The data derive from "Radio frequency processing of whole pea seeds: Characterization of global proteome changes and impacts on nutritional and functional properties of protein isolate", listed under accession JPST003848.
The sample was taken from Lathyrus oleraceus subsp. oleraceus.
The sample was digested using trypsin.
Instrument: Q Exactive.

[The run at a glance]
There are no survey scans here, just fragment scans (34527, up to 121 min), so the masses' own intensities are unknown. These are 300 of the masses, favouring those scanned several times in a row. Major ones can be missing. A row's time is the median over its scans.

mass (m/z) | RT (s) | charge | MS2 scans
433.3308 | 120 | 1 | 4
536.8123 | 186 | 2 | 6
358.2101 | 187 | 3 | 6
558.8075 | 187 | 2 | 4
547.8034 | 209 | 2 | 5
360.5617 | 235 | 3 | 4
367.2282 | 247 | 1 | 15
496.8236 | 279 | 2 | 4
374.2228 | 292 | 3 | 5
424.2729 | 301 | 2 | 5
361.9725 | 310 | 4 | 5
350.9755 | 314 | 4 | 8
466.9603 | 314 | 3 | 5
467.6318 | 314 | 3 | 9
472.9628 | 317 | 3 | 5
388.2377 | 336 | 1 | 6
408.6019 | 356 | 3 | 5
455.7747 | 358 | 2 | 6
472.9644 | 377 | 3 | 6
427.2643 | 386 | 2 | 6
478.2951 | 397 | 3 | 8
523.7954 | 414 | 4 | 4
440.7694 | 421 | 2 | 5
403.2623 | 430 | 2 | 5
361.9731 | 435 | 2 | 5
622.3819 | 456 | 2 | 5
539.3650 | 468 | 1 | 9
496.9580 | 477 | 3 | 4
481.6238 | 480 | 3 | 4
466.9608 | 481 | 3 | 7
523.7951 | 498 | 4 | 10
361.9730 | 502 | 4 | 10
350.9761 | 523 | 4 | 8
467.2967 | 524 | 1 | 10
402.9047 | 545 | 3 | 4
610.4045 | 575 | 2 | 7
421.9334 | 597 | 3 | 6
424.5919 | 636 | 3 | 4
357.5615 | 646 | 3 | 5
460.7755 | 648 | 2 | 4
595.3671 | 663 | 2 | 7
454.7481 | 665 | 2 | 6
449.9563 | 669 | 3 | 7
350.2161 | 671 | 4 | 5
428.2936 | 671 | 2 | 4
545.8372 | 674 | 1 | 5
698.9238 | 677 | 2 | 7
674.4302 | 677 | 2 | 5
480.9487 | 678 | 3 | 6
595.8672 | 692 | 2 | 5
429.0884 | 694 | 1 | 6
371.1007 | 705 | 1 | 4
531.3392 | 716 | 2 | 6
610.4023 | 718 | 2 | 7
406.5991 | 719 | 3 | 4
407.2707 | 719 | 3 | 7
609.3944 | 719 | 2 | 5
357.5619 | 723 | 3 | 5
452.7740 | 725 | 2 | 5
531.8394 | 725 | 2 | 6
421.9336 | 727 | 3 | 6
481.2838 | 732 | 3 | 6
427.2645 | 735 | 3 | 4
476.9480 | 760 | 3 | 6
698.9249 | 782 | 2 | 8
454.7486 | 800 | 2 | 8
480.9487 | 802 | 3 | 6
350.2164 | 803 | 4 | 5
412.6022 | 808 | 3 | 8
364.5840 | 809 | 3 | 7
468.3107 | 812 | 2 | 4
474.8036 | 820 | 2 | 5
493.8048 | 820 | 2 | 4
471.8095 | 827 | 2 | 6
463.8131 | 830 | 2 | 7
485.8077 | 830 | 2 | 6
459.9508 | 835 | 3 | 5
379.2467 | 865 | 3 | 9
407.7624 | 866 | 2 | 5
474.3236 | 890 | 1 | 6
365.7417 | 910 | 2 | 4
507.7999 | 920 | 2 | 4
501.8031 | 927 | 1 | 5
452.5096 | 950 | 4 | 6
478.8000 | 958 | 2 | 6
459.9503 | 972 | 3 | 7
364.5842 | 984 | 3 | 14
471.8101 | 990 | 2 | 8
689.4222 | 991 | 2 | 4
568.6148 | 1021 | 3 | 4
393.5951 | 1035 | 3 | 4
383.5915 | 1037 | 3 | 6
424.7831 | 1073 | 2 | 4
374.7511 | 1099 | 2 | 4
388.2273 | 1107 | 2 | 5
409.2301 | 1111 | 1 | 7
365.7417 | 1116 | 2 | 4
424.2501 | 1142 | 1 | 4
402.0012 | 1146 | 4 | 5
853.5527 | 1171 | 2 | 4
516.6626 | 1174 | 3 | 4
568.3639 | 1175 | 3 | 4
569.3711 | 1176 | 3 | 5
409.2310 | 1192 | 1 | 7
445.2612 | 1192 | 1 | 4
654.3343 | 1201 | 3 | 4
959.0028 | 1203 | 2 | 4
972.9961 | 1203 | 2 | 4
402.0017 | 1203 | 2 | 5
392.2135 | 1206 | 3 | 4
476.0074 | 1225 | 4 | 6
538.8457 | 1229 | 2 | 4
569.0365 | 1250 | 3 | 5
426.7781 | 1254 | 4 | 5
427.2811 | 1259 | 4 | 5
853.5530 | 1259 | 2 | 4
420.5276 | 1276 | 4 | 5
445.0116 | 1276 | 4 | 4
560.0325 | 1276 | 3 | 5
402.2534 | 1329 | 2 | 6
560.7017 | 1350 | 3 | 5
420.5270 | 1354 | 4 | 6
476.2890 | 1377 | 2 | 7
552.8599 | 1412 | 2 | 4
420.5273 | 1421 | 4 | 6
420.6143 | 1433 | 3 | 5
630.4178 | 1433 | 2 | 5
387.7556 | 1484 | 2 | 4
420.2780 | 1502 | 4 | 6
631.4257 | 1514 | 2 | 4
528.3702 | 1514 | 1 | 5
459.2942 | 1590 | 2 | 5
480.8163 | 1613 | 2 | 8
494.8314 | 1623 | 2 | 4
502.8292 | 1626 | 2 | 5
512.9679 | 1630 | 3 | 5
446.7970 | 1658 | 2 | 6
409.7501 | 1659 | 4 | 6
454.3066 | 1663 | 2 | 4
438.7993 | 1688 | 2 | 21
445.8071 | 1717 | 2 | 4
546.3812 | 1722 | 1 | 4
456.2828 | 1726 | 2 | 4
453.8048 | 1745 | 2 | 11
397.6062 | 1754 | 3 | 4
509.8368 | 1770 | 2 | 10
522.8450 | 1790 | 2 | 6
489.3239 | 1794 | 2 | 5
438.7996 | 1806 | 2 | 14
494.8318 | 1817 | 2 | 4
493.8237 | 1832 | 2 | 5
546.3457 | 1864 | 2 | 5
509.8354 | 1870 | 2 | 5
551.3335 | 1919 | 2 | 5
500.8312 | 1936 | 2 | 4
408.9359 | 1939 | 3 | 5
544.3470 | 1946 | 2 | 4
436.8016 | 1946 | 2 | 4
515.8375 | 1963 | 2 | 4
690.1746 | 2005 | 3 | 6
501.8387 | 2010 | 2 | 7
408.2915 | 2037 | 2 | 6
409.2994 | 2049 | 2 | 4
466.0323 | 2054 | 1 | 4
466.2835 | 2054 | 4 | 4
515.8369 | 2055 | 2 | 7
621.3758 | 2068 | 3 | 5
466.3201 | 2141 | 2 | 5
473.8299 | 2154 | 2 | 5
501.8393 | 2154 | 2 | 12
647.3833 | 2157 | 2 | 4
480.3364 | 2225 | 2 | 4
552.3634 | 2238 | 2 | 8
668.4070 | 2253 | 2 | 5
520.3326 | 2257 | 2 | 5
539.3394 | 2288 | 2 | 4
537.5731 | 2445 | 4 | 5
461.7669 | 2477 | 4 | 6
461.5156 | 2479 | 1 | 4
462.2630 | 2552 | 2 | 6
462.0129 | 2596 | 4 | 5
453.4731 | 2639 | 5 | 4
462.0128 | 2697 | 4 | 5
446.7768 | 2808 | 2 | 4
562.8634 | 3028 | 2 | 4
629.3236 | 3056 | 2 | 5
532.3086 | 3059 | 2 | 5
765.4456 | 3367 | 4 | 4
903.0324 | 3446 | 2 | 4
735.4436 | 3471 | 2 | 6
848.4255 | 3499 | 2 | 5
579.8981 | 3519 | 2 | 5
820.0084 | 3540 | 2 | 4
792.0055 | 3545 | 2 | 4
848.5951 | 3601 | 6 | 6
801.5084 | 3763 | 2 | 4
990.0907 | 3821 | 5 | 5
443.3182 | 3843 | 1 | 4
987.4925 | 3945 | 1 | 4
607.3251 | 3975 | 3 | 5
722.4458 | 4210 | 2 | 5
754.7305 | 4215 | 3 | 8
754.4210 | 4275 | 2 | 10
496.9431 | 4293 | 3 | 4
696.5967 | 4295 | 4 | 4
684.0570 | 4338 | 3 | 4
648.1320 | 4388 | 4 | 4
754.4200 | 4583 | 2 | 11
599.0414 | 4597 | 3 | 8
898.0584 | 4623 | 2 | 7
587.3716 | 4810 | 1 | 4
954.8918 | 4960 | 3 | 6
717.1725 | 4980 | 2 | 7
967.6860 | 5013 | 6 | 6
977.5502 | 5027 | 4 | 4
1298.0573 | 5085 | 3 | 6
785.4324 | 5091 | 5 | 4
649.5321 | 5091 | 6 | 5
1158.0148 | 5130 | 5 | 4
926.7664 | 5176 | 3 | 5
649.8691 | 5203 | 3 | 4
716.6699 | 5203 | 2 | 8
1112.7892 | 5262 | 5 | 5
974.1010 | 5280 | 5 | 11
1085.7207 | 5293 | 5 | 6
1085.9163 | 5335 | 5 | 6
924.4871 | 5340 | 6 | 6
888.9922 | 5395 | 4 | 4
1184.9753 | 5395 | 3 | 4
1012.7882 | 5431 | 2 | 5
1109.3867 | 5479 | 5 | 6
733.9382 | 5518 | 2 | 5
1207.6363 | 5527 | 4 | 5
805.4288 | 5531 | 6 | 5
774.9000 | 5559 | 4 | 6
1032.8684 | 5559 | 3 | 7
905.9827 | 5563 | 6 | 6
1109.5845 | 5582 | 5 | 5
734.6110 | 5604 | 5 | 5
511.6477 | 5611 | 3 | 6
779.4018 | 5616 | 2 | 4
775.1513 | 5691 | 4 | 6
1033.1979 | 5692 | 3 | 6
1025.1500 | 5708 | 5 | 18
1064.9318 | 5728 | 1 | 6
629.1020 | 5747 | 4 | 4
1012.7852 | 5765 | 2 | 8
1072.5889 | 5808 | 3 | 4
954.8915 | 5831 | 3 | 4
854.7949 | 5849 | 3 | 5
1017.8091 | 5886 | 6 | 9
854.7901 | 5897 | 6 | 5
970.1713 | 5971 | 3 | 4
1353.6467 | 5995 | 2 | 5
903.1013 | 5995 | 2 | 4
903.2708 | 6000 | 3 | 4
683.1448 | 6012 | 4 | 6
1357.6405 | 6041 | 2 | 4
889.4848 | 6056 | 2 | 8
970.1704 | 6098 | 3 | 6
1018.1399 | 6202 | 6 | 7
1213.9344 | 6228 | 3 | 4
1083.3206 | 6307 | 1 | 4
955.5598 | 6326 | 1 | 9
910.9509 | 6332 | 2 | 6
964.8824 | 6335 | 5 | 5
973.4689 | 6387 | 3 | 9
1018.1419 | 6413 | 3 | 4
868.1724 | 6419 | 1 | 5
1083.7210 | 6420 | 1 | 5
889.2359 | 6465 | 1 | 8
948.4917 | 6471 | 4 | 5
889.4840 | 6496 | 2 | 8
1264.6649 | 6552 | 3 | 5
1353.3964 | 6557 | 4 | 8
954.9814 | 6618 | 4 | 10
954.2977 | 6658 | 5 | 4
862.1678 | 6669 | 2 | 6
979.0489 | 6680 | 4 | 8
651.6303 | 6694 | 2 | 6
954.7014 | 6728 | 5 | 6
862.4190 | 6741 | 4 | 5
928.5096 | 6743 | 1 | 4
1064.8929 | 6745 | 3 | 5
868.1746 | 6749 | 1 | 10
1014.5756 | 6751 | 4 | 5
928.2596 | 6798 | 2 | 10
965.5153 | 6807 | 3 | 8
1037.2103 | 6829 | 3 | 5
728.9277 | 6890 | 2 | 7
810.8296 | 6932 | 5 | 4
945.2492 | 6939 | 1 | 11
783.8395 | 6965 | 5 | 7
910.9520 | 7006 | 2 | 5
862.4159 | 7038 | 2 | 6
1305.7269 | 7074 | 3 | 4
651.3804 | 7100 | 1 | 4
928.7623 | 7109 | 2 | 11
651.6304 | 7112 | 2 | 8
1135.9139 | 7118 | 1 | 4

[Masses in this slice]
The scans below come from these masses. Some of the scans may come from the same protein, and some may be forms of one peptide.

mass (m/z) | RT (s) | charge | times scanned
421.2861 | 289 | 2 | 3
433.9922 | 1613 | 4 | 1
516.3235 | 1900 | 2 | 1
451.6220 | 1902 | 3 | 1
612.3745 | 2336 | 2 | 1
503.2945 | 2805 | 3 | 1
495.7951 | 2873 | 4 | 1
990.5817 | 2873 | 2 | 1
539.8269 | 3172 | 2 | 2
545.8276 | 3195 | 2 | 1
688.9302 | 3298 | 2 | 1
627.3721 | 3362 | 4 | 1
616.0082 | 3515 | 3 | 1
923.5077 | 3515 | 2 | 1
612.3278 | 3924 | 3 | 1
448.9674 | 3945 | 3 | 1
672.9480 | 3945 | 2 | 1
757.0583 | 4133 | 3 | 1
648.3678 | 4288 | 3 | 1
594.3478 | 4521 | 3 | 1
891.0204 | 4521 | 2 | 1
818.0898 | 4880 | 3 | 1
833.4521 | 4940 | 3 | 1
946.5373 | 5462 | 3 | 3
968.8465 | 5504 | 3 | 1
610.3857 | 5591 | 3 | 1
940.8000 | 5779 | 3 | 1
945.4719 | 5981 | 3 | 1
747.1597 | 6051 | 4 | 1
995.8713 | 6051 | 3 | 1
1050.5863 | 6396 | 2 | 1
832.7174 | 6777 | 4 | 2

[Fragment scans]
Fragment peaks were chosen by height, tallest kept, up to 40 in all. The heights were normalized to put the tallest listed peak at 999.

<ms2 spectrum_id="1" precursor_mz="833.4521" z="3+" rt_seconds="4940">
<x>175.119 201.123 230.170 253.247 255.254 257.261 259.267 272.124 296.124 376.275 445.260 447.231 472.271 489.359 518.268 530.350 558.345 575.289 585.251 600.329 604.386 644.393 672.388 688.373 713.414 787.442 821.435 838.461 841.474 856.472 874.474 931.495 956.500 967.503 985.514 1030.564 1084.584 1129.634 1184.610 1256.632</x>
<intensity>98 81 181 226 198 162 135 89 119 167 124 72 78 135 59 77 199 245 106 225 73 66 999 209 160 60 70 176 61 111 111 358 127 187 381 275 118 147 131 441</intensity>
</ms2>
Assigned peaks: y1 (175.119); intact tag (230.170); VGD internal (272.124); b2 (445.260); y4 (447.231); y5 (518.268); a3 (530.350); b3 (558.345); y6 (575.289); PSEVGD internal (585.251); a4 (644.393); b4 (672.388); y7 (688.373); y8 (787.442); b6-H2O (838.461); b6 (856.472); y9 (874.474); y10 (931.495); b7-H2O (967.503); b7 (985.514); y11 (1030.564); b8 (1084.584); y12 (1129.634); b10 (1256.632)
Peptide matches:
* [+229.1629]-TNLNPSEVGDIVVGSVLGAGSQR, 0.99
Protein: acetyl-CoA C-acyltransferase (KIW84_061310, A0A9D4W455)

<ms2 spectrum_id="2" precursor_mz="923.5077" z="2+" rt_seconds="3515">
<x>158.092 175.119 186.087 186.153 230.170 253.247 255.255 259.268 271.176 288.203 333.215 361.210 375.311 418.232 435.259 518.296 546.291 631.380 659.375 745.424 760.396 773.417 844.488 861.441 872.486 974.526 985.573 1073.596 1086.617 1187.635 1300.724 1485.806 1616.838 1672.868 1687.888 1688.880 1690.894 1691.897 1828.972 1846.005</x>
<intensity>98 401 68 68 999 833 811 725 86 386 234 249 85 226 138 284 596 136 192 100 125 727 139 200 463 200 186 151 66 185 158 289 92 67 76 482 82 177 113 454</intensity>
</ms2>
Assigned peaks: y1-NH3 (158.092); y1 (175.119); GQ internal (186.087); intact tag (230.170); y2-NH3 (271.176); y2 (288.203); a1 (333.215); b1 (361.210); b2 (418.232); a3 (518.296); b3 (546.291); a4 (631.380); b4 (659.375); a5 (745.424); y7 (760.396); b5 (773.417); a6 (844.488); y8 (861.441); b6 (872.486); y9 (974.526); b7 (985.573); y10 (1073.596); b8 (1086.617); y11 (1187.635); y12 (1300.724); y14 (1485.806); p (1846.005)
Peptide matches:
* [+229.1629]-MGQLNVLTGTQGEIR, 0.99
Protein: Peroxidase (KIW84_065152, A0A9D4WDI6)

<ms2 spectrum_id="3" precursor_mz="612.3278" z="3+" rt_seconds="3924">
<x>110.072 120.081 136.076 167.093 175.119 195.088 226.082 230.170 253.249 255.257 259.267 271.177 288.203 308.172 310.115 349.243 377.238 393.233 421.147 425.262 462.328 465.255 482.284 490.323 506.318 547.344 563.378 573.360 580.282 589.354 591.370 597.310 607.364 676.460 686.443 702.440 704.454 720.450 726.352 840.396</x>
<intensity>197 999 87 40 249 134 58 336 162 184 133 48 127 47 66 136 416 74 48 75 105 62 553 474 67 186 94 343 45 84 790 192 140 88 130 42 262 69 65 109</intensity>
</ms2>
Assigned peaks: imm H (110.072); imm F (120.081); imm Y (136.076); y1 (175.119); intact tag (230.170); HLG internal (308.172); a1 (349.243); b1 (377.238); a2 (462.328); y4-NH3 (465.255); y4 (482.284); b2 (490.323); b3 (547.344); y5-NH3 (580.282); y5 (597.310)
Peptide matches:
* [+229.1629]-FLGAQDTLYDHLGR, 0.85
Protein: Pectinesterase (KIW84_011213, A0A9D5BEK3)

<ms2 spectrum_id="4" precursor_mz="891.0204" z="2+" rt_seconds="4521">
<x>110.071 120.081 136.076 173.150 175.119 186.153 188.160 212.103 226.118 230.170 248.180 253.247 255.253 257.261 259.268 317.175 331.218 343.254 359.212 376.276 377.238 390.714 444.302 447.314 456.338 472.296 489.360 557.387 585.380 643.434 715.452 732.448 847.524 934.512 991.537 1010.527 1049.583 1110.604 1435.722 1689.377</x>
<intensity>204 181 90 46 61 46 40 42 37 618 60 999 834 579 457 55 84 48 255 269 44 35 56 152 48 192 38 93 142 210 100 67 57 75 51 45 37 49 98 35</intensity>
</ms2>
Assigned peaks: imm F (120.081); intact tag (230.170); a1 (331.218); b1 (359.212); y1 (376.276); a2 (444.302); y2 (447.314); b2 (472.296); a3 (557.387); b3 (585.380); y4 (643.434); b4 (732.448); y6 (847.524); b6 (934.512); b7 (991.537); y8 (1049.583)
Peptide matches:
* [+229.1629]-ELLFSDGFPVAK[+229.1629], 0.99
Protein: Aminotransferase class I/classII large domain-containing protein (KIW84_072703, A0A9D4ZXV3)

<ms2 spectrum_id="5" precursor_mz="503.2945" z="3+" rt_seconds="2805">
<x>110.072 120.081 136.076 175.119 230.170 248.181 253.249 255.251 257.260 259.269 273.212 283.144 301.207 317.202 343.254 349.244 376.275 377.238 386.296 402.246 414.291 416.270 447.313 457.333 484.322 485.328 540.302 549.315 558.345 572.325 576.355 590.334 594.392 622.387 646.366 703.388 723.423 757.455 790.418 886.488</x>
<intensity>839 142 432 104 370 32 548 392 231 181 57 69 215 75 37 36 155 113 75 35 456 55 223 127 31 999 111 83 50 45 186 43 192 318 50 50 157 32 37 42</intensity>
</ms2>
Assigned peaks: imm H (110.072); imm F (120.081); imm Y (136.076); intact tag (230.170); a1 (273.212); b1 (301.207); y1 (376.275); a2 (386.296); b2 (414.291); y2 (447.313); a3 (457.333); b3 (485.328); y3-H2O (558.345); y3 (576.355); a4 (594.392); b4 (622.387); y4 (723.423); y5 (886.488)
Peptide matches:
* [+229.1629]-ALAHYFEAK[+229.1629], 0.99
Protein: AAA+ ATPase domain-containing protein (KIW84_070795, A0A9D4VH48)

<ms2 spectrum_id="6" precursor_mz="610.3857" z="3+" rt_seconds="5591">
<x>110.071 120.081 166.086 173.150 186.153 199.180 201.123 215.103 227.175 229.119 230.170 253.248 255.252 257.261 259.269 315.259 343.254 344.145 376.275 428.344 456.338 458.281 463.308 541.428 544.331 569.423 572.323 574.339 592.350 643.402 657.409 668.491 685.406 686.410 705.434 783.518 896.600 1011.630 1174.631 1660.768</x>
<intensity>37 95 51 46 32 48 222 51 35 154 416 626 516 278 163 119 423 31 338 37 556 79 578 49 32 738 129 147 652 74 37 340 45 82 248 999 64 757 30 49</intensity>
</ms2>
Assigned peaks: LL-CO internal (199.180); DI-CO internal (201.123); VD internal (215.103); LL internal (227.175); DI internal (229.119); intact tag (230.170); a1 (315.259); b1 (343.254); DID internal (344.145); y1 (376.275); a2 (428.344); b2 (456.338); y2 (463.308); a3 (541.428); b3 (569.423); y8-H2O 2+ (572.323); y3-H2O (574.339); y3 (592.350); b4 (668.491); y4 (705.434); b5 (783.518); b6 (896.600); b7 (1011.630)
Peptide matches:
* [+229.1629]-LLLVDIDLLESK[+229.1629], 0.99
Protein: 26S proteasome regulatory subunit rpn6 (KIW84_060937, A0A9D4W111)

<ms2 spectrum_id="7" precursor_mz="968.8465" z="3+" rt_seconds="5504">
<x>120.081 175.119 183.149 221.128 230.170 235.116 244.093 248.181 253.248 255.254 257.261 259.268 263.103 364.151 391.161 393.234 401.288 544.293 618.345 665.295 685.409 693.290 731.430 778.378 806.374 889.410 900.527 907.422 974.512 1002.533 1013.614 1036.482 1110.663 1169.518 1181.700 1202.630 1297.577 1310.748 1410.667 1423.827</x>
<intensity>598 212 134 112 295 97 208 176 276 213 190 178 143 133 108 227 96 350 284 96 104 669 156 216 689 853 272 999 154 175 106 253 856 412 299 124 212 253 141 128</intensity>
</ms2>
Assigned peaks: imm F (120.081); y1 (175.119); intact tag (230.170); DQ internal (244.093); FD internal (263.103); TFD internal (364.151); FDQ internal (391.161); y3 (401.288); b4 (544.293); a5 (665.295); b5 (693.290); a6 (778.378); b6 (806.374); b7-H2O (889.410); y8 (900.527); b7 (907.422); y9 (1013.614); b8-H2O (1036.482); y10 (1110.663); b9 (1169.518); y11 (1181.700); b10 (1297.577); y12 (1310.748); b11 (1410.667); y13 (1423.827)
Peptide matches:
* [+229.1629]-AGGEC[+45.9877]LTFDQLAIEAPLGQNTVLLR, 0.90
Protein: 60S ribosomal protein L18, variant 2 (KIW84_030969, A0A9D4XTS9)

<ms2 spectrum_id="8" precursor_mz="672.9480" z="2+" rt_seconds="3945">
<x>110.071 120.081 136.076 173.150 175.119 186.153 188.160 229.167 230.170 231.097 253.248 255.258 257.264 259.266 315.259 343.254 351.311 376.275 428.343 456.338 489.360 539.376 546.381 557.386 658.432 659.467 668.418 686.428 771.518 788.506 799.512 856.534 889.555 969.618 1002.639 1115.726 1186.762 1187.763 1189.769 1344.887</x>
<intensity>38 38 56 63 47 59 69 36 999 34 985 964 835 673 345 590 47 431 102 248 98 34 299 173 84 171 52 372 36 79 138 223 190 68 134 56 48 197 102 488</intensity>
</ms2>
Assigned peaks: intact tag (230.170); a1 (315.259); b1 (343.254); y1 (376.275); a2 (428.343); b2 (456.338); y2 (489.360); b3-H2O (539.376); y3 (546.381); b3 (557.386); a4 (658.432); y4 (659.467); b4-H2O (668.418); b4 (686.428); a5 (771.518); y5 (788.506); b5 (799.512); b6 (856.534); y6 (889.555); b7 (969.618); y7 (1002.639); p (1344.887)
Peptide matches:
* [+229.1629]-LITELGIK[+229.1629], 0.98
Protein: Bet v I/Major latex protein domain-containing protein (KIW84_044613, A0A9D5AQL9)

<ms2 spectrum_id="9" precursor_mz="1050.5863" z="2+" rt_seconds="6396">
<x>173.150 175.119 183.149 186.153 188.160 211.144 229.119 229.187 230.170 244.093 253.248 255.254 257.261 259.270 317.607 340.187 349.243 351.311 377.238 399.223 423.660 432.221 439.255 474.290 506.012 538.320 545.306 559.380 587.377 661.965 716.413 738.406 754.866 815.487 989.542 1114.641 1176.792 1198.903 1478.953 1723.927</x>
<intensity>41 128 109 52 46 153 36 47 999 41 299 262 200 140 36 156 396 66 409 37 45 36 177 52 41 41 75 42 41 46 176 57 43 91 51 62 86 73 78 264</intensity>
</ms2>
Assigned peaks: y1 (175.119); intact tag (230.170); PLE internal (340.187); a1 (349.243); b1 (377.238); VVEA internal (399.223); y4 (432.221); PLEV internal (439.255); b2 (474.290); y5 (545.306); a3 (559.380); b3 (587.377); b4 (716.413); b5 (815.487); b8 (1114.641); y16 (1723.927)
Peptide matches:
* [+229.1629]-FPLEVVEAVVNEIGAER, 0.99
Protein: 12-oxophytodienoate reductase 11 (PsOPR4, Q76FR8)

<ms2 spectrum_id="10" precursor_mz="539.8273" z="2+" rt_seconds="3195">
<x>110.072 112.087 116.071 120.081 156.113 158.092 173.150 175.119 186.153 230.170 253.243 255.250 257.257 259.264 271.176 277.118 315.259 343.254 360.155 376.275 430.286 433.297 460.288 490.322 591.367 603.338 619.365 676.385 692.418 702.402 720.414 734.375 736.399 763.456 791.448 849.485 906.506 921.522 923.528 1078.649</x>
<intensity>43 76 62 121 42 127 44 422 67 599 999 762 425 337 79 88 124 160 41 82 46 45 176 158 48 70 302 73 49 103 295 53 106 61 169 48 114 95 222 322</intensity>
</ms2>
Assigned peaks: imm R-NH3 (112.087); imm F (120.081); y1-NH3 (158.092); y1 (175.119); intact tag (230.170); y2-NH3 (271.176); a1 (315.259); b1 (343.254); y4 (460.288); b2 (490.322); a3 (591.367); b3 (619.365); a4 (692.418); b4-H2O (702.402); b4 (720.414); y6 (736.399); a5 (763.456); b5 (791.448); p (1078.649)
Peptide matches:
* [+229.1629]-LFETALR, 0.99
Protein: 26S proteasome regulatory subunit rpn6 (KIW84_060937, A0A9D4W111)

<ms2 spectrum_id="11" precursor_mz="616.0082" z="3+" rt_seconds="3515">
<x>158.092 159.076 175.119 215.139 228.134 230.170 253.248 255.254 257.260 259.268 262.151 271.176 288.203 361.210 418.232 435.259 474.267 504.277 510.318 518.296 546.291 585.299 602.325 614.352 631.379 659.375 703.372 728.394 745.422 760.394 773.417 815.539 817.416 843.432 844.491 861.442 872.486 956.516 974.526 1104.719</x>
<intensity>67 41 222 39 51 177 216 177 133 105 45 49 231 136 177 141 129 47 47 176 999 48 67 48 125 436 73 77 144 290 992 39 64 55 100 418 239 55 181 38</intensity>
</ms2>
Same neutral mass as scan 2, at another charge and at about the same time. Recurring here: scan 2's b4, b5, b6, y1, y2, y7, y8 and y9.
Assigned peaks: y1-NH3 (158.092); TG internal (159.076); y1 (175.119); LT internal (215.139); LN internal (228.134); intact tag (230.170); y2-NH3 (271.176); y2 (288.203); b1 (361.210); b2 (418.232); y4 (474.267); a3 (518.296); b3 (546.291); y5-NH3 (585.299); y5 (602.325); a4 (631.379); b4 (659.375); y6 (703.372); a5 (745.422); y7 (760.394); b5 (773.417); y8-H2O (843.432); a6 (844.491); y8 (861.442); b6 (872.486); y9-H2O (956.516); y9 (974.526)
Peptide matches:
* [+229.1629]-MGQLNVLTGTQGEIR, 0.99
Protein: Peroxidase (KIW84_065152, A0A9D4WDI6)

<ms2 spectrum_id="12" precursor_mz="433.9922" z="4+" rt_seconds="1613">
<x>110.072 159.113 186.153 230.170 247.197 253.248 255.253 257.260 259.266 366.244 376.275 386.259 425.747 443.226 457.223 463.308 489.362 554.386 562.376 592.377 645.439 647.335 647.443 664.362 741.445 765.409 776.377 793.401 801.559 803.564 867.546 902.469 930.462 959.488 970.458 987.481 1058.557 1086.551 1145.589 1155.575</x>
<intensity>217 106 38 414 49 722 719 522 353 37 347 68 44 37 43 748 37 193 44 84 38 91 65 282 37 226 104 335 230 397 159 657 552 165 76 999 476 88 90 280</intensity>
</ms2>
Assigned peaks: no ion series assigned
Peptide matches: no confident match

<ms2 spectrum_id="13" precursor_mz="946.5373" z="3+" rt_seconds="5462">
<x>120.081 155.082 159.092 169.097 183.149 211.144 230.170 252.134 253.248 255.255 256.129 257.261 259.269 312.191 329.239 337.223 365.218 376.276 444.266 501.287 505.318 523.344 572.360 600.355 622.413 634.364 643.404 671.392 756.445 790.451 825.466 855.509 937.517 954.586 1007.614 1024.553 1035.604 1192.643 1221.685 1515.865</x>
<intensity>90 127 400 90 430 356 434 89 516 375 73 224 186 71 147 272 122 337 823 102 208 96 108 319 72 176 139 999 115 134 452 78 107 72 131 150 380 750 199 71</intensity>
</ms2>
Assigned peaks: imm F (120.081); imm W (159.092); intact tag (230.170); y1 (376.276); y12-NH3 2+ (756.445); b5 (825.466); y6-H2O (954.586); y17 2+ (1035.604)
Peptide matches:
* [+229.1629]-FFMLGNLWAIVSSLGTPRQNK[+229.1629], 0.50
* [+229.1629]-HK[+229.1629]SSSGSLGPGGLDLTQSFFK[+229.1629], 0.10
More than one peptide fits the precursor and some of the fragments.
Protein: Alkaline/neutral invertase (KIW84_030674, A0A9D4XQD5), if the peptide is right

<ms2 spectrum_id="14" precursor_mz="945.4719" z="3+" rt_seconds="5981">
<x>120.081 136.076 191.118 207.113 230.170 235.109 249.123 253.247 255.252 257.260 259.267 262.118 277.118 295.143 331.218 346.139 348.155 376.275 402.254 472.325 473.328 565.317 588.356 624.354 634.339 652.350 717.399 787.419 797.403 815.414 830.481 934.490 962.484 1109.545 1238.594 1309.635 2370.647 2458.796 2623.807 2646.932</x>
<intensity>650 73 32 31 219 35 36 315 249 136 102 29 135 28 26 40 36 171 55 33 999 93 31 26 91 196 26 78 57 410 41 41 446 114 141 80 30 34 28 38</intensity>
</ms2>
Assigned peaks: imm F (120.081); imm Y (136.076); AY-CO internal (207.113); intact tag (230.170); AY internal (235.109); FE-CO internal (249.123); FN internal (262.118); FE internal (277.118); FF internal (295.143); b1 (331.218); FEA internal (348.155); y1 (376.275); b2 (402.254); y2 (473.328); b3 (565.317); y3 (588.356); a4 (624.354); b4-H2O (634.339); b4 (652.350); y4 (717.399); a5 (787.419); b5-H2O (797.403); b5 (815.414); y5 (830.481); a6 (934.490); b6 (962.484); b7 (1109.545); b8 (1238.594); b9 (1309.635)
Peptide matches:
* [+229.1629]-TAYSYFFEAFESFNALEDPK[+229.1629], 0.99
Protein: 26S proteasome regulatory subunit rpn6 (KIW84_060937, A0A9D4W111)

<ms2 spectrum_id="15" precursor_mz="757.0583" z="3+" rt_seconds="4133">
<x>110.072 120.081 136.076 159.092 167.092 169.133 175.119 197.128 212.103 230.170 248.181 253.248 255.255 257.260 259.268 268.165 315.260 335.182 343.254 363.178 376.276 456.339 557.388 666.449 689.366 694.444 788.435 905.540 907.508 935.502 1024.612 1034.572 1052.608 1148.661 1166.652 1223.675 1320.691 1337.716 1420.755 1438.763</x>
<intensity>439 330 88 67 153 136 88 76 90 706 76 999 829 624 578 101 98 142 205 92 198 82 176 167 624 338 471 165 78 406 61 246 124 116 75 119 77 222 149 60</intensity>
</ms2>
Assigned peaks: no ion series assigned
Peptide matches: none found

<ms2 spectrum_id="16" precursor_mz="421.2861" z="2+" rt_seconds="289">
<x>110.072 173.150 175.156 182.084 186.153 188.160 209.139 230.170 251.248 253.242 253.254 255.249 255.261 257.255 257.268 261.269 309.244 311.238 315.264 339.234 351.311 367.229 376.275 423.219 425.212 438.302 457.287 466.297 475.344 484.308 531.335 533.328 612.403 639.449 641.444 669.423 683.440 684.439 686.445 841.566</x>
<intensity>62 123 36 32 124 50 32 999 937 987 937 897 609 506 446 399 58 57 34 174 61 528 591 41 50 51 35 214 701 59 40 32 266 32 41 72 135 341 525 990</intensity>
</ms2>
Assigned peaks: no ion series assigned
Peptide matches: no reliable match

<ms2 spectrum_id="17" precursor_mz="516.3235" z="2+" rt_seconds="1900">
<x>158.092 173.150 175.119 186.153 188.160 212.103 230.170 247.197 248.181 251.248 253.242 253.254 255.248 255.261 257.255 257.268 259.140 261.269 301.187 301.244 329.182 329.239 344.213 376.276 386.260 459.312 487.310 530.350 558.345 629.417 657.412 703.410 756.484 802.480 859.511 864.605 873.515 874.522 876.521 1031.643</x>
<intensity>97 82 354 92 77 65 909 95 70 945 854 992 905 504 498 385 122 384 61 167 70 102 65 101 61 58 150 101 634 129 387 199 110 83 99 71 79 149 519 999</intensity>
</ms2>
Assigned peaks: y1-NH3 (158.092); y1 (175.119); intact tag (230.170); y2-NH3 (259.140); a1 (301.244); GTAV internal (329.182); b1 (329.239); b2 (386.260); a3 (459.312); b3 (487.310); a4 (530.350); b4 (558.345); a5 (629.417); b5 (657.412); y7 (703.410); b6 (756.484); p (1031.643)
Peptide matches:
* [+229.1629]-VGTAVVTR, 0.99
Protein: Delta-1-pyrroline-5-carboxylate synthase (KIW84_053650, A0A9D4WVI4)

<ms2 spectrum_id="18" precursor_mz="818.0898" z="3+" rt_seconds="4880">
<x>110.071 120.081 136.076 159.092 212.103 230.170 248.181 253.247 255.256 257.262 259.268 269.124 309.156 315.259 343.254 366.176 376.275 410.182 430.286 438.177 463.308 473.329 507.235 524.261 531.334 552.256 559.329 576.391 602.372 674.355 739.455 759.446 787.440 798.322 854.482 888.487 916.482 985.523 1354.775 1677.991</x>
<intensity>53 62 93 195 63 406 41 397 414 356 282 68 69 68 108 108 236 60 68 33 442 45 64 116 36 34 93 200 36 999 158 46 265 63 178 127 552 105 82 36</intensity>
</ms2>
Assigned peaks: imm Y (136.076); imm W (159.092); PN internal (212.103); intact tag (230.170); PNG internal (269.124); PPN internal (309.156); a1 (315.259); b1 (343.254); PPNG internal (366.176); y1 (376.275); b2 (430.286); y2 (463.308); a3 (531.334); PPNGW internal (552.256); b3 (559.329); y3 (576.391); b4 (674.355); y4 (739.455); a5 (759.446); b5 (787.440); y5 (854.482); a6 (888.487); b6 (916.482); y6 (985.523)
Peptide matches:
* [+229.1629]-ISEDIEPPNGWMDYLSK[+229.1629], 0.99
Protein: Bet v I/Major latex protein domain-containing protein (KIW84_044613, A0A9D5AQL9)

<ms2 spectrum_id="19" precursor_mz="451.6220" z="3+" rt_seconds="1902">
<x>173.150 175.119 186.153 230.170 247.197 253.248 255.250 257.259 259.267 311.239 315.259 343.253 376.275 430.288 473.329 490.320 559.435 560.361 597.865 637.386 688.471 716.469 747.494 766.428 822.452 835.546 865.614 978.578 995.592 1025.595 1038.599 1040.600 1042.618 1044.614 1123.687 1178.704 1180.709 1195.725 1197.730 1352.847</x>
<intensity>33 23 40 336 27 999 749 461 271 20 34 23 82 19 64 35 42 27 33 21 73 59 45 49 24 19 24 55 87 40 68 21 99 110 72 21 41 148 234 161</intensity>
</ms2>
Assigned peaks: no ion series assigned
Peptide matches: unknown

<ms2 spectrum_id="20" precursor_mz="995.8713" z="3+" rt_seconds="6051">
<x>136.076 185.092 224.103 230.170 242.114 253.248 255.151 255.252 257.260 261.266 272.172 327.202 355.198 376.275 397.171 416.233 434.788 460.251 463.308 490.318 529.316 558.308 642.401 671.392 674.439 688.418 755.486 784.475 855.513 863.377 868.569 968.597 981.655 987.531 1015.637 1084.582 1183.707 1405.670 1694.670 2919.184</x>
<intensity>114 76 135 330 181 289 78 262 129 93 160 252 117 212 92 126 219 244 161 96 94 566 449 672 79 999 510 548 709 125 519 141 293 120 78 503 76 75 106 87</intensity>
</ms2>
Assigned peaks: imm Y (136.076); PS internal (185.092); intact tag (230.170); y1 (376.275); PPSD internal (397.171); b2 (416.233); y2 (463.308); b3 (529.316); b4 (642.401); y4-NH3 (671.392); y4 (688.418); b5 (755.486); b6 (868.569); b7 (981.655); y7 (987.531); y8 (1084.582); b9 (1183.707)
Peptide matches:
* [+229.1629]-ADLLILLSDVDGLYNGPPSDPQSK[+229.1629], 0.90
Protein: Delta-1-pyrroline-5-carboxylate synthase (KIW84_053650, A0A9D4WVI4)

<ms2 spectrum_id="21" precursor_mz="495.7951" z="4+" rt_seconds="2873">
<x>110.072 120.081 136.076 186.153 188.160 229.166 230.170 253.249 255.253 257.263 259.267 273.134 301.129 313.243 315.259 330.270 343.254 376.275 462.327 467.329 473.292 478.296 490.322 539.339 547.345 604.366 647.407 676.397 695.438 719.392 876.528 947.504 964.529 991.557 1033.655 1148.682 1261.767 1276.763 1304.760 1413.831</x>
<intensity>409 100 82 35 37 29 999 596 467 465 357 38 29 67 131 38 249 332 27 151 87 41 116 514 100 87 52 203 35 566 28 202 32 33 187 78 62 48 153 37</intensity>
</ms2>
Assigned peaks: imm H (110.072); imm F (120.081); imm Y (136.076); intact tag (230.170); HY-CO internal (273.134); HY internal (301.129); a1 (315.259); b1 (343.254); y1 (376.275); a2 (462.327); DK[+229.1629] internal (473.292); b2 (490.322); y2 (539.339); b3 (547.345); b4 (604.366); y3 (676.397); b5 (719.392); b7 (947.504); y4 (1033.655); y5 (1148.682); y6 (1261.767); a8 (1276.763); b8 (1304.760)
Peptide matches:
* [+229.1629]-LFGGDIDK[+229.1629]HYK[+229.1629], 0.98
Protein: Bet v I/Major latex protein domain-containing protein (KIW84_044613, A0A9D5AQL9)

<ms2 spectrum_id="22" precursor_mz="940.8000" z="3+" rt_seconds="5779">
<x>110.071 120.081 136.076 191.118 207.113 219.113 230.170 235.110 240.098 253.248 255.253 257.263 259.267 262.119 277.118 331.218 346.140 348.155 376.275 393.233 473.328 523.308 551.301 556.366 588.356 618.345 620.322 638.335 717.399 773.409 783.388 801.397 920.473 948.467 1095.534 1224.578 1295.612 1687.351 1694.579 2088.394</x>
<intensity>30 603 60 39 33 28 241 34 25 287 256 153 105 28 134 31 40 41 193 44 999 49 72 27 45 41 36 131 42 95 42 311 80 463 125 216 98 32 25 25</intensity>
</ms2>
Assigned peaks: imm F (120.081); imm Y (136.076); AF-CO internal (191.118); AF internal (219.113); intact tag (230.170); FN internal (262.119); FE internal (277.118); b1 (331.218); FEA internal (348.155); y1 (376.275); y2 (473.328); a3 (523.308); b3 (551.301); y3 (588.356); b4-H2O (620.322); b4 (638.335); y4 (717.399); b5-H2O (783.388); b5 (801.397); a6 (920.473); b6 (948.467); b7 (1095.534); b8 (1224.578); b9 (1295.612)
Peptide matches:
* [+229.1629]-TGYSYFFEAFESFNALEDPK[+229.1629], 0.99
Protein: a variant or close relative of 26S proteasome regulatory subunit rpn6 (KIW84_060937, A0A9D4W111)

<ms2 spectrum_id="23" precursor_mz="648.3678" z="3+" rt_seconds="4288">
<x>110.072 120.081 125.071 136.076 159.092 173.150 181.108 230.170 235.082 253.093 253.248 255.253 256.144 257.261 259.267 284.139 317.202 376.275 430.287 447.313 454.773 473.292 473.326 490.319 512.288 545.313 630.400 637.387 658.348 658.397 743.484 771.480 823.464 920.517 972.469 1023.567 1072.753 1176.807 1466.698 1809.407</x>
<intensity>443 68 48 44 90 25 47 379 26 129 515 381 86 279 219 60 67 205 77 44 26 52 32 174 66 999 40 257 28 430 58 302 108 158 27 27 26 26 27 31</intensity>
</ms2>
Assigned peaks: imm H (110.072); imm F (120.081); imm W (159.092); intact tag (230.170); HD internal (253.093); PW-CO internal (256.144); PW internal (284.139); b1 (317.202); y1 (376.275); b2 (430.287); b6 2+ (454.773); y2-NH3 (473.292); y2 (490.319); b7 2+ (512.288); b3 (545.313); a4 (630.400); y3 (637.387); b4 (658.397); a5 (743.484); b5 (771.480); y4 (823.464); y5 (920.517); b7 (1023.567)
Peptide matches:
* [+229.1629]-SLDILHDPWFNK[+229.1629], 0.99
Protein: Malic enzyme (KIW84_046242, A0A9D4XKS9)

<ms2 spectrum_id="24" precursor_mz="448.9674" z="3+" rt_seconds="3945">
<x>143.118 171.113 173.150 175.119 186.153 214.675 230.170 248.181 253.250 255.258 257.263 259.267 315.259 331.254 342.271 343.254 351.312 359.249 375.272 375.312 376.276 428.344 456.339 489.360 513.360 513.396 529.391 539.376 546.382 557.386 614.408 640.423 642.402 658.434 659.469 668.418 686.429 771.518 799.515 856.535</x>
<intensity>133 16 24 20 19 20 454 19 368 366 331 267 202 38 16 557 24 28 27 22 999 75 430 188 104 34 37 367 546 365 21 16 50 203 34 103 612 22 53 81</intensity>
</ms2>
Same neutral mass as scan 8, at another charge and at about the same time. The peaks in common include scan 8's b3, b4, b5, b6, y1, y2, y3 and y4.
Assigned peaks: LG-CO internal (143.118); LG internal (171.113); intact tag (230.170); a1 (315.259); b1 (343.254); y1-NH3 (359.249); y1 (376.276); a2 (428.344); b2 (456.339); y2 (489.360); a3 (529.391); b3-H2O (539.376); y3 (546.382); b3 (557.386); a4 (658.434); y4 (659.469); b4-H2O (668.418); b4 (686.429); a5 (771.518); b5 (799.515); b6 (856.535)
Peptide matches:
* [+229.1629]-LITELGIK[+229.1629], 0.98
Protein: Bet v I/Major latex protein domain-containing protein (KIW84_044613, A0A9D5AQL9)

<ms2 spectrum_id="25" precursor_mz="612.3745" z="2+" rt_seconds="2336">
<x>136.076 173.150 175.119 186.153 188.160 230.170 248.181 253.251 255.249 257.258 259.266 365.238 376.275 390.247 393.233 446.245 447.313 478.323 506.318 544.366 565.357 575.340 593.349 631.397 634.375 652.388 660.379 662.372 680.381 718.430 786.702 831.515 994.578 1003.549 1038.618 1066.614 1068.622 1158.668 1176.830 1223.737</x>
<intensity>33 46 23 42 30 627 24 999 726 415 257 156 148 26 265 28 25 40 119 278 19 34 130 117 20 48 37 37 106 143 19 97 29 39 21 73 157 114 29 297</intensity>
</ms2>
Assigned peaks: imm Y (136.076); intact tag (230.170); a1 (365.238); y1 (376.275); b1 (393.233); y2 (447.313); a2 (478.323); b2 (506.318); y3 (544.366); a3 (565.357); b3-H2O (575.340); b3 (593.349); y4 (631.397); a4 (652.388); b4-H2O (662.372); b4 (680.381); y5 (718.430); y6 (831.515); p (1223.737)
Peptide matches:
* [+229.1629]-YLSSPAK[+229.1629], 0.99
Protein: Glycolipid transfer protein 1 (KIW84_063634, A0A9D4WAK2)

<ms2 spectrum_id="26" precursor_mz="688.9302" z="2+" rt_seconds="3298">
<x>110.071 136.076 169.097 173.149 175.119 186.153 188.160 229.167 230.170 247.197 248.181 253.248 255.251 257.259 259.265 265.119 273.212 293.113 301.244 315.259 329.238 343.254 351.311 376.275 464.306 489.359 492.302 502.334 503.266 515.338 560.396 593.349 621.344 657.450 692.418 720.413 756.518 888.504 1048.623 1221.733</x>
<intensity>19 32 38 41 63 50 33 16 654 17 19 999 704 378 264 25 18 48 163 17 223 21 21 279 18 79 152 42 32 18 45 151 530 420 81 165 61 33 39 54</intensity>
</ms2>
Assigned peaks: imm Y (136.076); intact tag (230.170); a1 (301.244); b1 (329.238); y1 (376.275); a2 (464.306); y2 (489.359); b2 (492.302); y3 (560.396); a3 (593.349); b3 (621.344); y4 (657.450); a4 (692.418); b4 (720.413); y5 (756.518); b6 (888.504); y7 (1048.623)
Peptide matches:
* [+229.1629]-VYEVPAIK[+229.1629], 0.99
Protein: 60S ribosomal protein L18, variant 2 (KIW84_030969, A0A9D4XTS9)

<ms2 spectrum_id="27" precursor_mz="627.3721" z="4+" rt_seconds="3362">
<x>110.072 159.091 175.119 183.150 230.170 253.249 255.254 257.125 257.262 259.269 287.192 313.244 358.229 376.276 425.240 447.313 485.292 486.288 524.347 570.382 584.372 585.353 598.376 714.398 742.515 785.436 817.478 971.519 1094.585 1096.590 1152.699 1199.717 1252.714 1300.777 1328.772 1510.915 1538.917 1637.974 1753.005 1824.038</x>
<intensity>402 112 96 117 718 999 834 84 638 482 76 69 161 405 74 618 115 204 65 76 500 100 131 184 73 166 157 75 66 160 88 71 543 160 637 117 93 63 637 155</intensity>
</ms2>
Assigned peaks: imm H (110.072); imm W (159.091); intact tag (230.170); b1 (358.229); y1 (376.276); PIVD internal (425.240); y2 (447.313); b2 (486.288); y3 (584.372); b3 (585.353); b4 (714.398); b5 (785.436); b6 (971.519); a7 (1300.777); b7 (1328.772); a9 (1510.915); b9 (1538.917); b10 (1637.974); b11 (1753.005); b12 (1824.038)
Peptide matches:
* [+229.1629]-QQVEAWK[+229.1629]PIVDAVHAK[+229.1629], 0.99
Protein: 12-oxophytodienoate reductase 11 (PsOPR4, Q76FR8)

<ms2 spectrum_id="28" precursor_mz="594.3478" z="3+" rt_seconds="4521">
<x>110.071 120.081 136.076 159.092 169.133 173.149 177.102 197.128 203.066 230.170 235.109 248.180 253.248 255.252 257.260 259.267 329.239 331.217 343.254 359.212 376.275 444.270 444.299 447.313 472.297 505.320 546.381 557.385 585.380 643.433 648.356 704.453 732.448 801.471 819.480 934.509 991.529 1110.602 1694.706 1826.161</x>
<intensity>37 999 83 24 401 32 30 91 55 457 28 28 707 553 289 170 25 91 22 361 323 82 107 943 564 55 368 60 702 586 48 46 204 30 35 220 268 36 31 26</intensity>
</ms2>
Same neutral mass as scan 4, at another charge and at about the same time. Recurring here: that scan's b2, b3, b4, b6, b7, y1, y2 and y4.
Assigned peaks: imm F (120.081); PV-CO internal (169.133); PV internal (197.128); SD internal (203.066); intact tag (230.170); FS internal (235.109); a1 (331.217); b1 (359.212); y1 (376.275); a2 (444.299); y2 (447.313); b2 (472.297); y3 (546.381); a3 (557.385); b3 (585.380); y4 (643.433); a4 (704.453); b4 (732.448); b5-H2O (801.471); b5 (819.480); b6 (934.509); b7 (991.529)
Peptide matches:
* [+229.1629]-ELLFSDGFPVAK[+229.1629], 0.99
Protein: Aminotransferase class I/classII large domain-containing protein (KIW84_072703, A0A9D4ZXV3)

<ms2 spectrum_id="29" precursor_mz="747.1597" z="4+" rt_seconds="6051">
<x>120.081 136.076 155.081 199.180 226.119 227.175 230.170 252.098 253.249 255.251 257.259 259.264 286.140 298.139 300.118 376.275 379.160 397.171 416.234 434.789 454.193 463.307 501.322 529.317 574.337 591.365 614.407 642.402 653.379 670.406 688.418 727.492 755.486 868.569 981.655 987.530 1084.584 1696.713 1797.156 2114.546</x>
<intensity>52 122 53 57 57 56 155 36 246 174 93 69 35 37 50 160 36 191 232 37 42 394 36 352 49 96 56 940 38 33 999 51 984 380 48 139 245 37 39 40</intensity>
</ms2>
The same neutral mass as scan 20, at another charge and at about the same time. The peaks in common include scan 20's b5, b6, b7, y1, y2, y4, y7 and y8.
Assigned peaks: imm Y (136.076); GP internal (155.081); LL-CO internal (199.180); PQ internal (226.119); LL internal (227.175); intact tag (230.170); DGL internal (286.140); PSD internal (300.118); y1 (376.275); PPSD internal (397.171); b2 (416.234); y2 (463.307); a3 (501.322); b3 (529.317); y3-NH3 (574.337); y3 (591.365); a4 (614.407); b4 (642.402); y4-H2O (670.406); y4 (688.418); a5 (727.492); b5 (755.486); b6 (868.569); b7 (981.655); y7 (987.530); y8 (1084.584)
Peptide matches:
* [+229.1629]-ADLLILLSDVDGLYNGPPSDPQSK[+229.1629], 0.99
Protein: Delta-1-pyrroline-5-carboxylate synthase (KIW84_053650, A0A9D4WVI4)

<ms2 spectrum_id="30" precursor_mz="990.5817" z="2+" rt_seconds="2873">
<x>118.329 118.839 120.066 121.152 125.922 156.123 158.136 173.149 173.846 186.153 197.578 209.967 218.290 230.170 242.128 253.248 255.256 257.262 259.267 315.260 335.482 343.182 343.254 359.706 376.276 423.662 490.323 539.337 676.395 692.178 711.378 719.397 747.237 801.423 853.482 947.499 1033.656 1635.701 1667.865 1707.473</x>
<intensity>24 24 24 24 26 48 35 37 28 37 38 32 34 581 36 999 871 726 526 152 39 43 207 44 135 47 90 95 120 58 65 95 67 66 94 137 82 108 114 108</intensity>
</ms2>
The same neutral mass as scan 21, in a different charge state and at about the same time. Recurring here: that scan's b1, b2, b5, b7, y1, y2, y3 and y4.
Assigned peaks: intact tag (230.170); a1 (315.260); b1 (343.254); y1 (376.276); b2 (490.323); y2 (539.337); y3 (676.395); b5 (719.397); b7 (947.499); y4 (1033.656)
Peptide matches:
* [+229.1629]-LFGGDIDK[+229.1629]HYK[+229.1629], 0.98
Protein: Bet v I/Major latex protein domain-containing protein (KIW84_044613, A0A9D5AQL9)

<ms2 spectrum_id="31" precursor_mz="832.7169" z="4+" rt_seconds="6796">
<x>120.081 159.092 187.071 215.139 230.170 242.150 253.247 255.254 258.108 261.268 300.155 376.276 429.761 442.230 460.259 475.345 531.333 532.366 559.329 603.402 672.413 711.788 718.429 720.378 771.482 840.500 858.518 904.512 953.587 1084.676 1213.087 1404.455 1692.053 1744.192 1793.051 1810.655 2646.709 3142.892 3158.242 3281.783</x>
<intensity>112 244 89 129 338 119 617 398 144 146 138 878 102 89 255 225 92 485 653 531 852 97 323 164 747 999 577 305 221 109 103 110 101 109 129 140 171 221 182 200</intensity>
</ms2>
Assigned peaks: imm W (159.092); GE internal (187.071); TL internal (215.139); intact tag (230.170); LAG internal (242.150); AGE internal (258.108); GEL internal (300.155); y1 (376.276); b2 (460.259); y2 (475.345); a3 (531.333); y3 (532.366); b3 (559.329); y4 (603.402); b4 (672.413); y5 (718.429); b5 (771.482); b6-H2O (840.500); b6 (858.518); y6 (904.512); b7-H2O (953.587); b8 (1084.676)
Peptide matches:
* [+229.1629]-TEVLVSILGNDVTLAGELAGELWDAGVK[+229.1629], 0.90
Protein: Anticodon-binding domain-containing protein (KIW84_062289, A0A9D4W8E6)

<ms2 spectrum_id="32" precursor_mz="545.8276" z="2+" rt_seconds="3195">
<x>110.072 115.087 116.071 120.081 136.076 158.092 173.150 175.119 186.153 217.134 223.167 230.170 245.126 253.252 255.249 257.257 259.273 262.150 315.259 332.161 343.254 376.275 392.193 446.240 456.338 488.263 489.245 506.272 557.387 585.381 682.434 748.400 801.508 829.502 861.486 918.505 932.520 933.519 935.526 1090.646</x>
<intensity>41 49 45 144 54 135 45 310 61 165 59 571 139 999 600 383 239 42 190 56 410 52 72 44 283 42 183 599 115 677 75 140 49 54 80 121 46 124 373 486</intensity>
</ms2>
Assigned peaks: imm F (120.081); y1-NH3 (158.092); y1 (175.119); intact tag (230.170); y2-NH3 (245.126); y2 (262.150); a1 (315.259); PFS internal (332.161); b1 (343.254); y3-NH3 (392.193); b2 (456.338); y4-H2O (488.263); y4-NH3 (489.245); y4 (506.272); a3 (557.387); b3 (585.381); b4 (682.434); y6 (748.400); a5 (801.508); b5 (829.502); p (1090.646)
Peptide matches:
* [+229.1629]-LIEPFSR, 0.99
Protein: 26S proteasome regulatory subunit rpn6 (KIW84_060937, A0A9D4W111)

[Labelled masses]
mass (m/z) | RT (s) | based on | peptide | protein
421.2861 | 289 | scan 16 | unlabelled | -
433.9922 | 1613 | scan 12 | unlabelled | -
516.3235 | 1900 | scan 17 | [+229.1629]-VGTAVVTR | Delta-1-pyrroline-5-carboxylate synthase (A0A9D4WVI4)
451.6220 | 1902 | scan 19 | unlabelled | -
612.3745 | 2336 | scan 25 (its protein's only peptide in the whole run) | [+229.1629]-YLSSPAK[+229.1629] | Glycolipid transfer protein 1 (A0A9D4WAK2) (rests on one peptide)
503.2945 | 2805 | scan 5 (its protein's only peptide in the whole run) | [+229.1629]-ALAHYFEAK[+229.1629] | AAA+ ATPase domain-containing protein (A0A9D4VH48) (rests on one peptide)
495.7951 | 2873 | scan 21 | [+229.1629]-LFGGDIDK[+229.1629]HYK[+229.1629] | Bet v I/Major latex protein domain-containing protein (A0A9D5AQL9)
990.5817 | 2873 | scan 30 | [+229.1629]-LFGGDIDK[+229.1629]HYK[+229.1629] | Bet v I/Major latex protein domain-containing protein (A0A9D5AQL9)
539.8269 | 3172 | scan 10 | [+229.1629]-LFETALR | 26S proteasome regulatory subunit rpn6 (A0A9D4W111)
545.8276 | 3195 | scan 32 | [+229.1629]-LIEPFSR | 26S proteasome regulatory subunit rpn6 (A0A9D4W111)
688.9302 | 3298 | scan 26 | [+229.1629]-VYEVPAIK[+229.1629] | 60S ribosomal protein L18, variant 2 (A0A9D4XTS9)
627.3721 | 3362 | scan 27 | [+229.1629]-QQVEAWK[+229.1629]PIVDAVHAK[+229.1629] | PsOPR4
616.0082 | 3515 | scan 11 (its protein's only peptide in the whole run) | [+229.1629]-MGQLNVLTGTQGEIR | Peroxidase (A0A9D4WDI6) (rests on one peptide)
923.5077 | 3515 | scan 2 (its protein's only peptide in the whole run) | [+229.1629]-MGQLNVLTGTQGEIR | Peroxidase (A0A9D4WDI6) (rests on one peptide)
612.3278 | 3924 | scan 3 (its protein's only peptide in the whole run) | [+229.1629]-FLGAQDTLYDHLGR | Pectinesterase (A0A9D5BEK3) (rests on one peptide)
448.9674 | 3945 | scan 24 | [+229.1629]-LITELGIK[+229.1629] | Bet v I/Major latex protein domain-containing protein (A0A9D5AQL9)
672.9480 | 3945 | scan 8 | [+229.1629]-LITELGIK[+229.1629] | Bet v I/Major latex protein domain-containing protein (A0A9D5AQL9)
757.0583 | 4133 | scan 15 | unlabelled | -
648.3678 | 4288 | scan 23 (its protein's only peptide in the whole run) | [+229.1629]-SLDILHDPWFNK[+229.1629] | Malic enzyme (A0A9D4XKS9) (rests on one peptide)
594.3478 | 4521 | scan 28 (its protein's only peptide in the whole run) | [+229.1629]-ELLFSDGFPVAK[+229.1629] | Aminotransferase class I/classII large domain-containing protein (A0A9D4ZXV3) (rests on one peptide)
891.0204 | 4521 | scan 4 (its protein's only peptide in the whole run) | [+229.1629]-ELLFSDGFPVAK[+229.1629] | Aminotransferase class I/classII large domain-containing protein (A0A9D4ZXV3) (rests on one peptide)
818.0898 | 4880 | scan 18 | [+229.1629]-ISEDIEPPNGWMDYLSK[+229.1629] | Bet v I/Major latex protein domain-containing protein (A0A9D5AQL9)
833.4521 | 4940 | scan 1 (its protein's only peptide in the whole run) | [+229.1629]-TNLNPSEVGDIVVGSVLGAGSQR | acetyl-CoA C-acyltransferase (A0A9D4W455) (rests on one peptide)
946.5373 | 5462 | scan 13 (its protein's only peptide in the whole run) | [+229.1629]-FFMLGNLWAIVSSLGTPRQNK[+229.1629] (only a guess) | Alkaline/neutral invertase (A0A9D4XQD5), if the peptide is right (rests on one peptide)
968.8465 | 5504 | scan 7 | [+229.1629]-AGGEC[+45.9877]LTFDQLAIEAPLGQNTVLLR | 60S ribosomal protein L18, variant 2 (A0A9D4XTS9)
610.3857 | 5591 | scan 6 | [+229.1629]-LLLVDIDLLESK[+229.1629] | 26S proteasome regulatory subunit rpn6 (A0A9D4W111)
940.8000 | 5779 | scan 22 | [+229.1629]-TGYSYFFEAFESFNALEDPK[+229.1629] | a variant or close relative of 26S proteasome regulatory subunit rpn6 (A0A9D4W111)
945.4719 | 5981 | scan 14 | [+229.1629]-TAYSYFFEAFESFNALEDPK[+229.1629] | 26S proteasome regulatory subunit rpn6 (A0A9D4W111)
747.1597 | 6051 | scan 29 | [+229.1629]-ADLLILLSDVDGLYNGPPSDPQSK[+229.1629] | Delta-1-pyrroline-5-carboxylate synthase (A0A9D4WVI4)
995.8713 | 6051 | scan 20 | [+229.1629]-ADLLILLSDVDGLYNGPPSDPQSK[+229.1629] | Delta-1-pyrroline-5-carboxylate synthase (A0A9D4WVI4)
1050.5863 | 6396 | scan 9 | [+229.1629]-FPLEVVEAVVNEIGAER | PsOPR4
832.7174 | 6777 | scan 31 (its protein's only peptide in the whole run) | [+229.1629]-TEVLVSILGNDVTLAGELAGELWDAGVK[+229.1629] | Anticodon-binding domain-containing protein (A0A9D4W8E6) (rests on one peptide)

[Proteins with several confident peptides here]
- Scans 6, 10, 14, 22 and 32: 5 peptides of 26S proteasome regulatory subunit rpn6 (KIW84_060937, A0A9D4W111) or of its close relatives.
- Scans 7 and 26: 2 peptides of 60S ribosomal protein L18, variant 2 (KIW84_030969, A0A9D4XTS9). These scans cover residues 91-98 and 115-139 of its 187 residues.
- Scans 8, 18, 21, 24 and 30: 3 peptides of Bet v I/Major latex protein domain-containing protein (KIW84_044613, A0A9D5AQL9). These scans cover residues 39-46, 119-129 and 156-172 of its 190 residues.
- Scans 9 and 27: 2 peptides of 12-oxophytodienoate reductase 11 (PsOPR4, Q76FR8). These scans cover residues 83-98 and 208-224 of its 362 residues.
- Scans 17, 20 and 29: 2 peptides of Delta-1-pyrroline-5-carboxylate synthase (KIW84_053650, A0A9D4WVI4). These scans cover residues 21-28 and 189-212 of its 715 residues.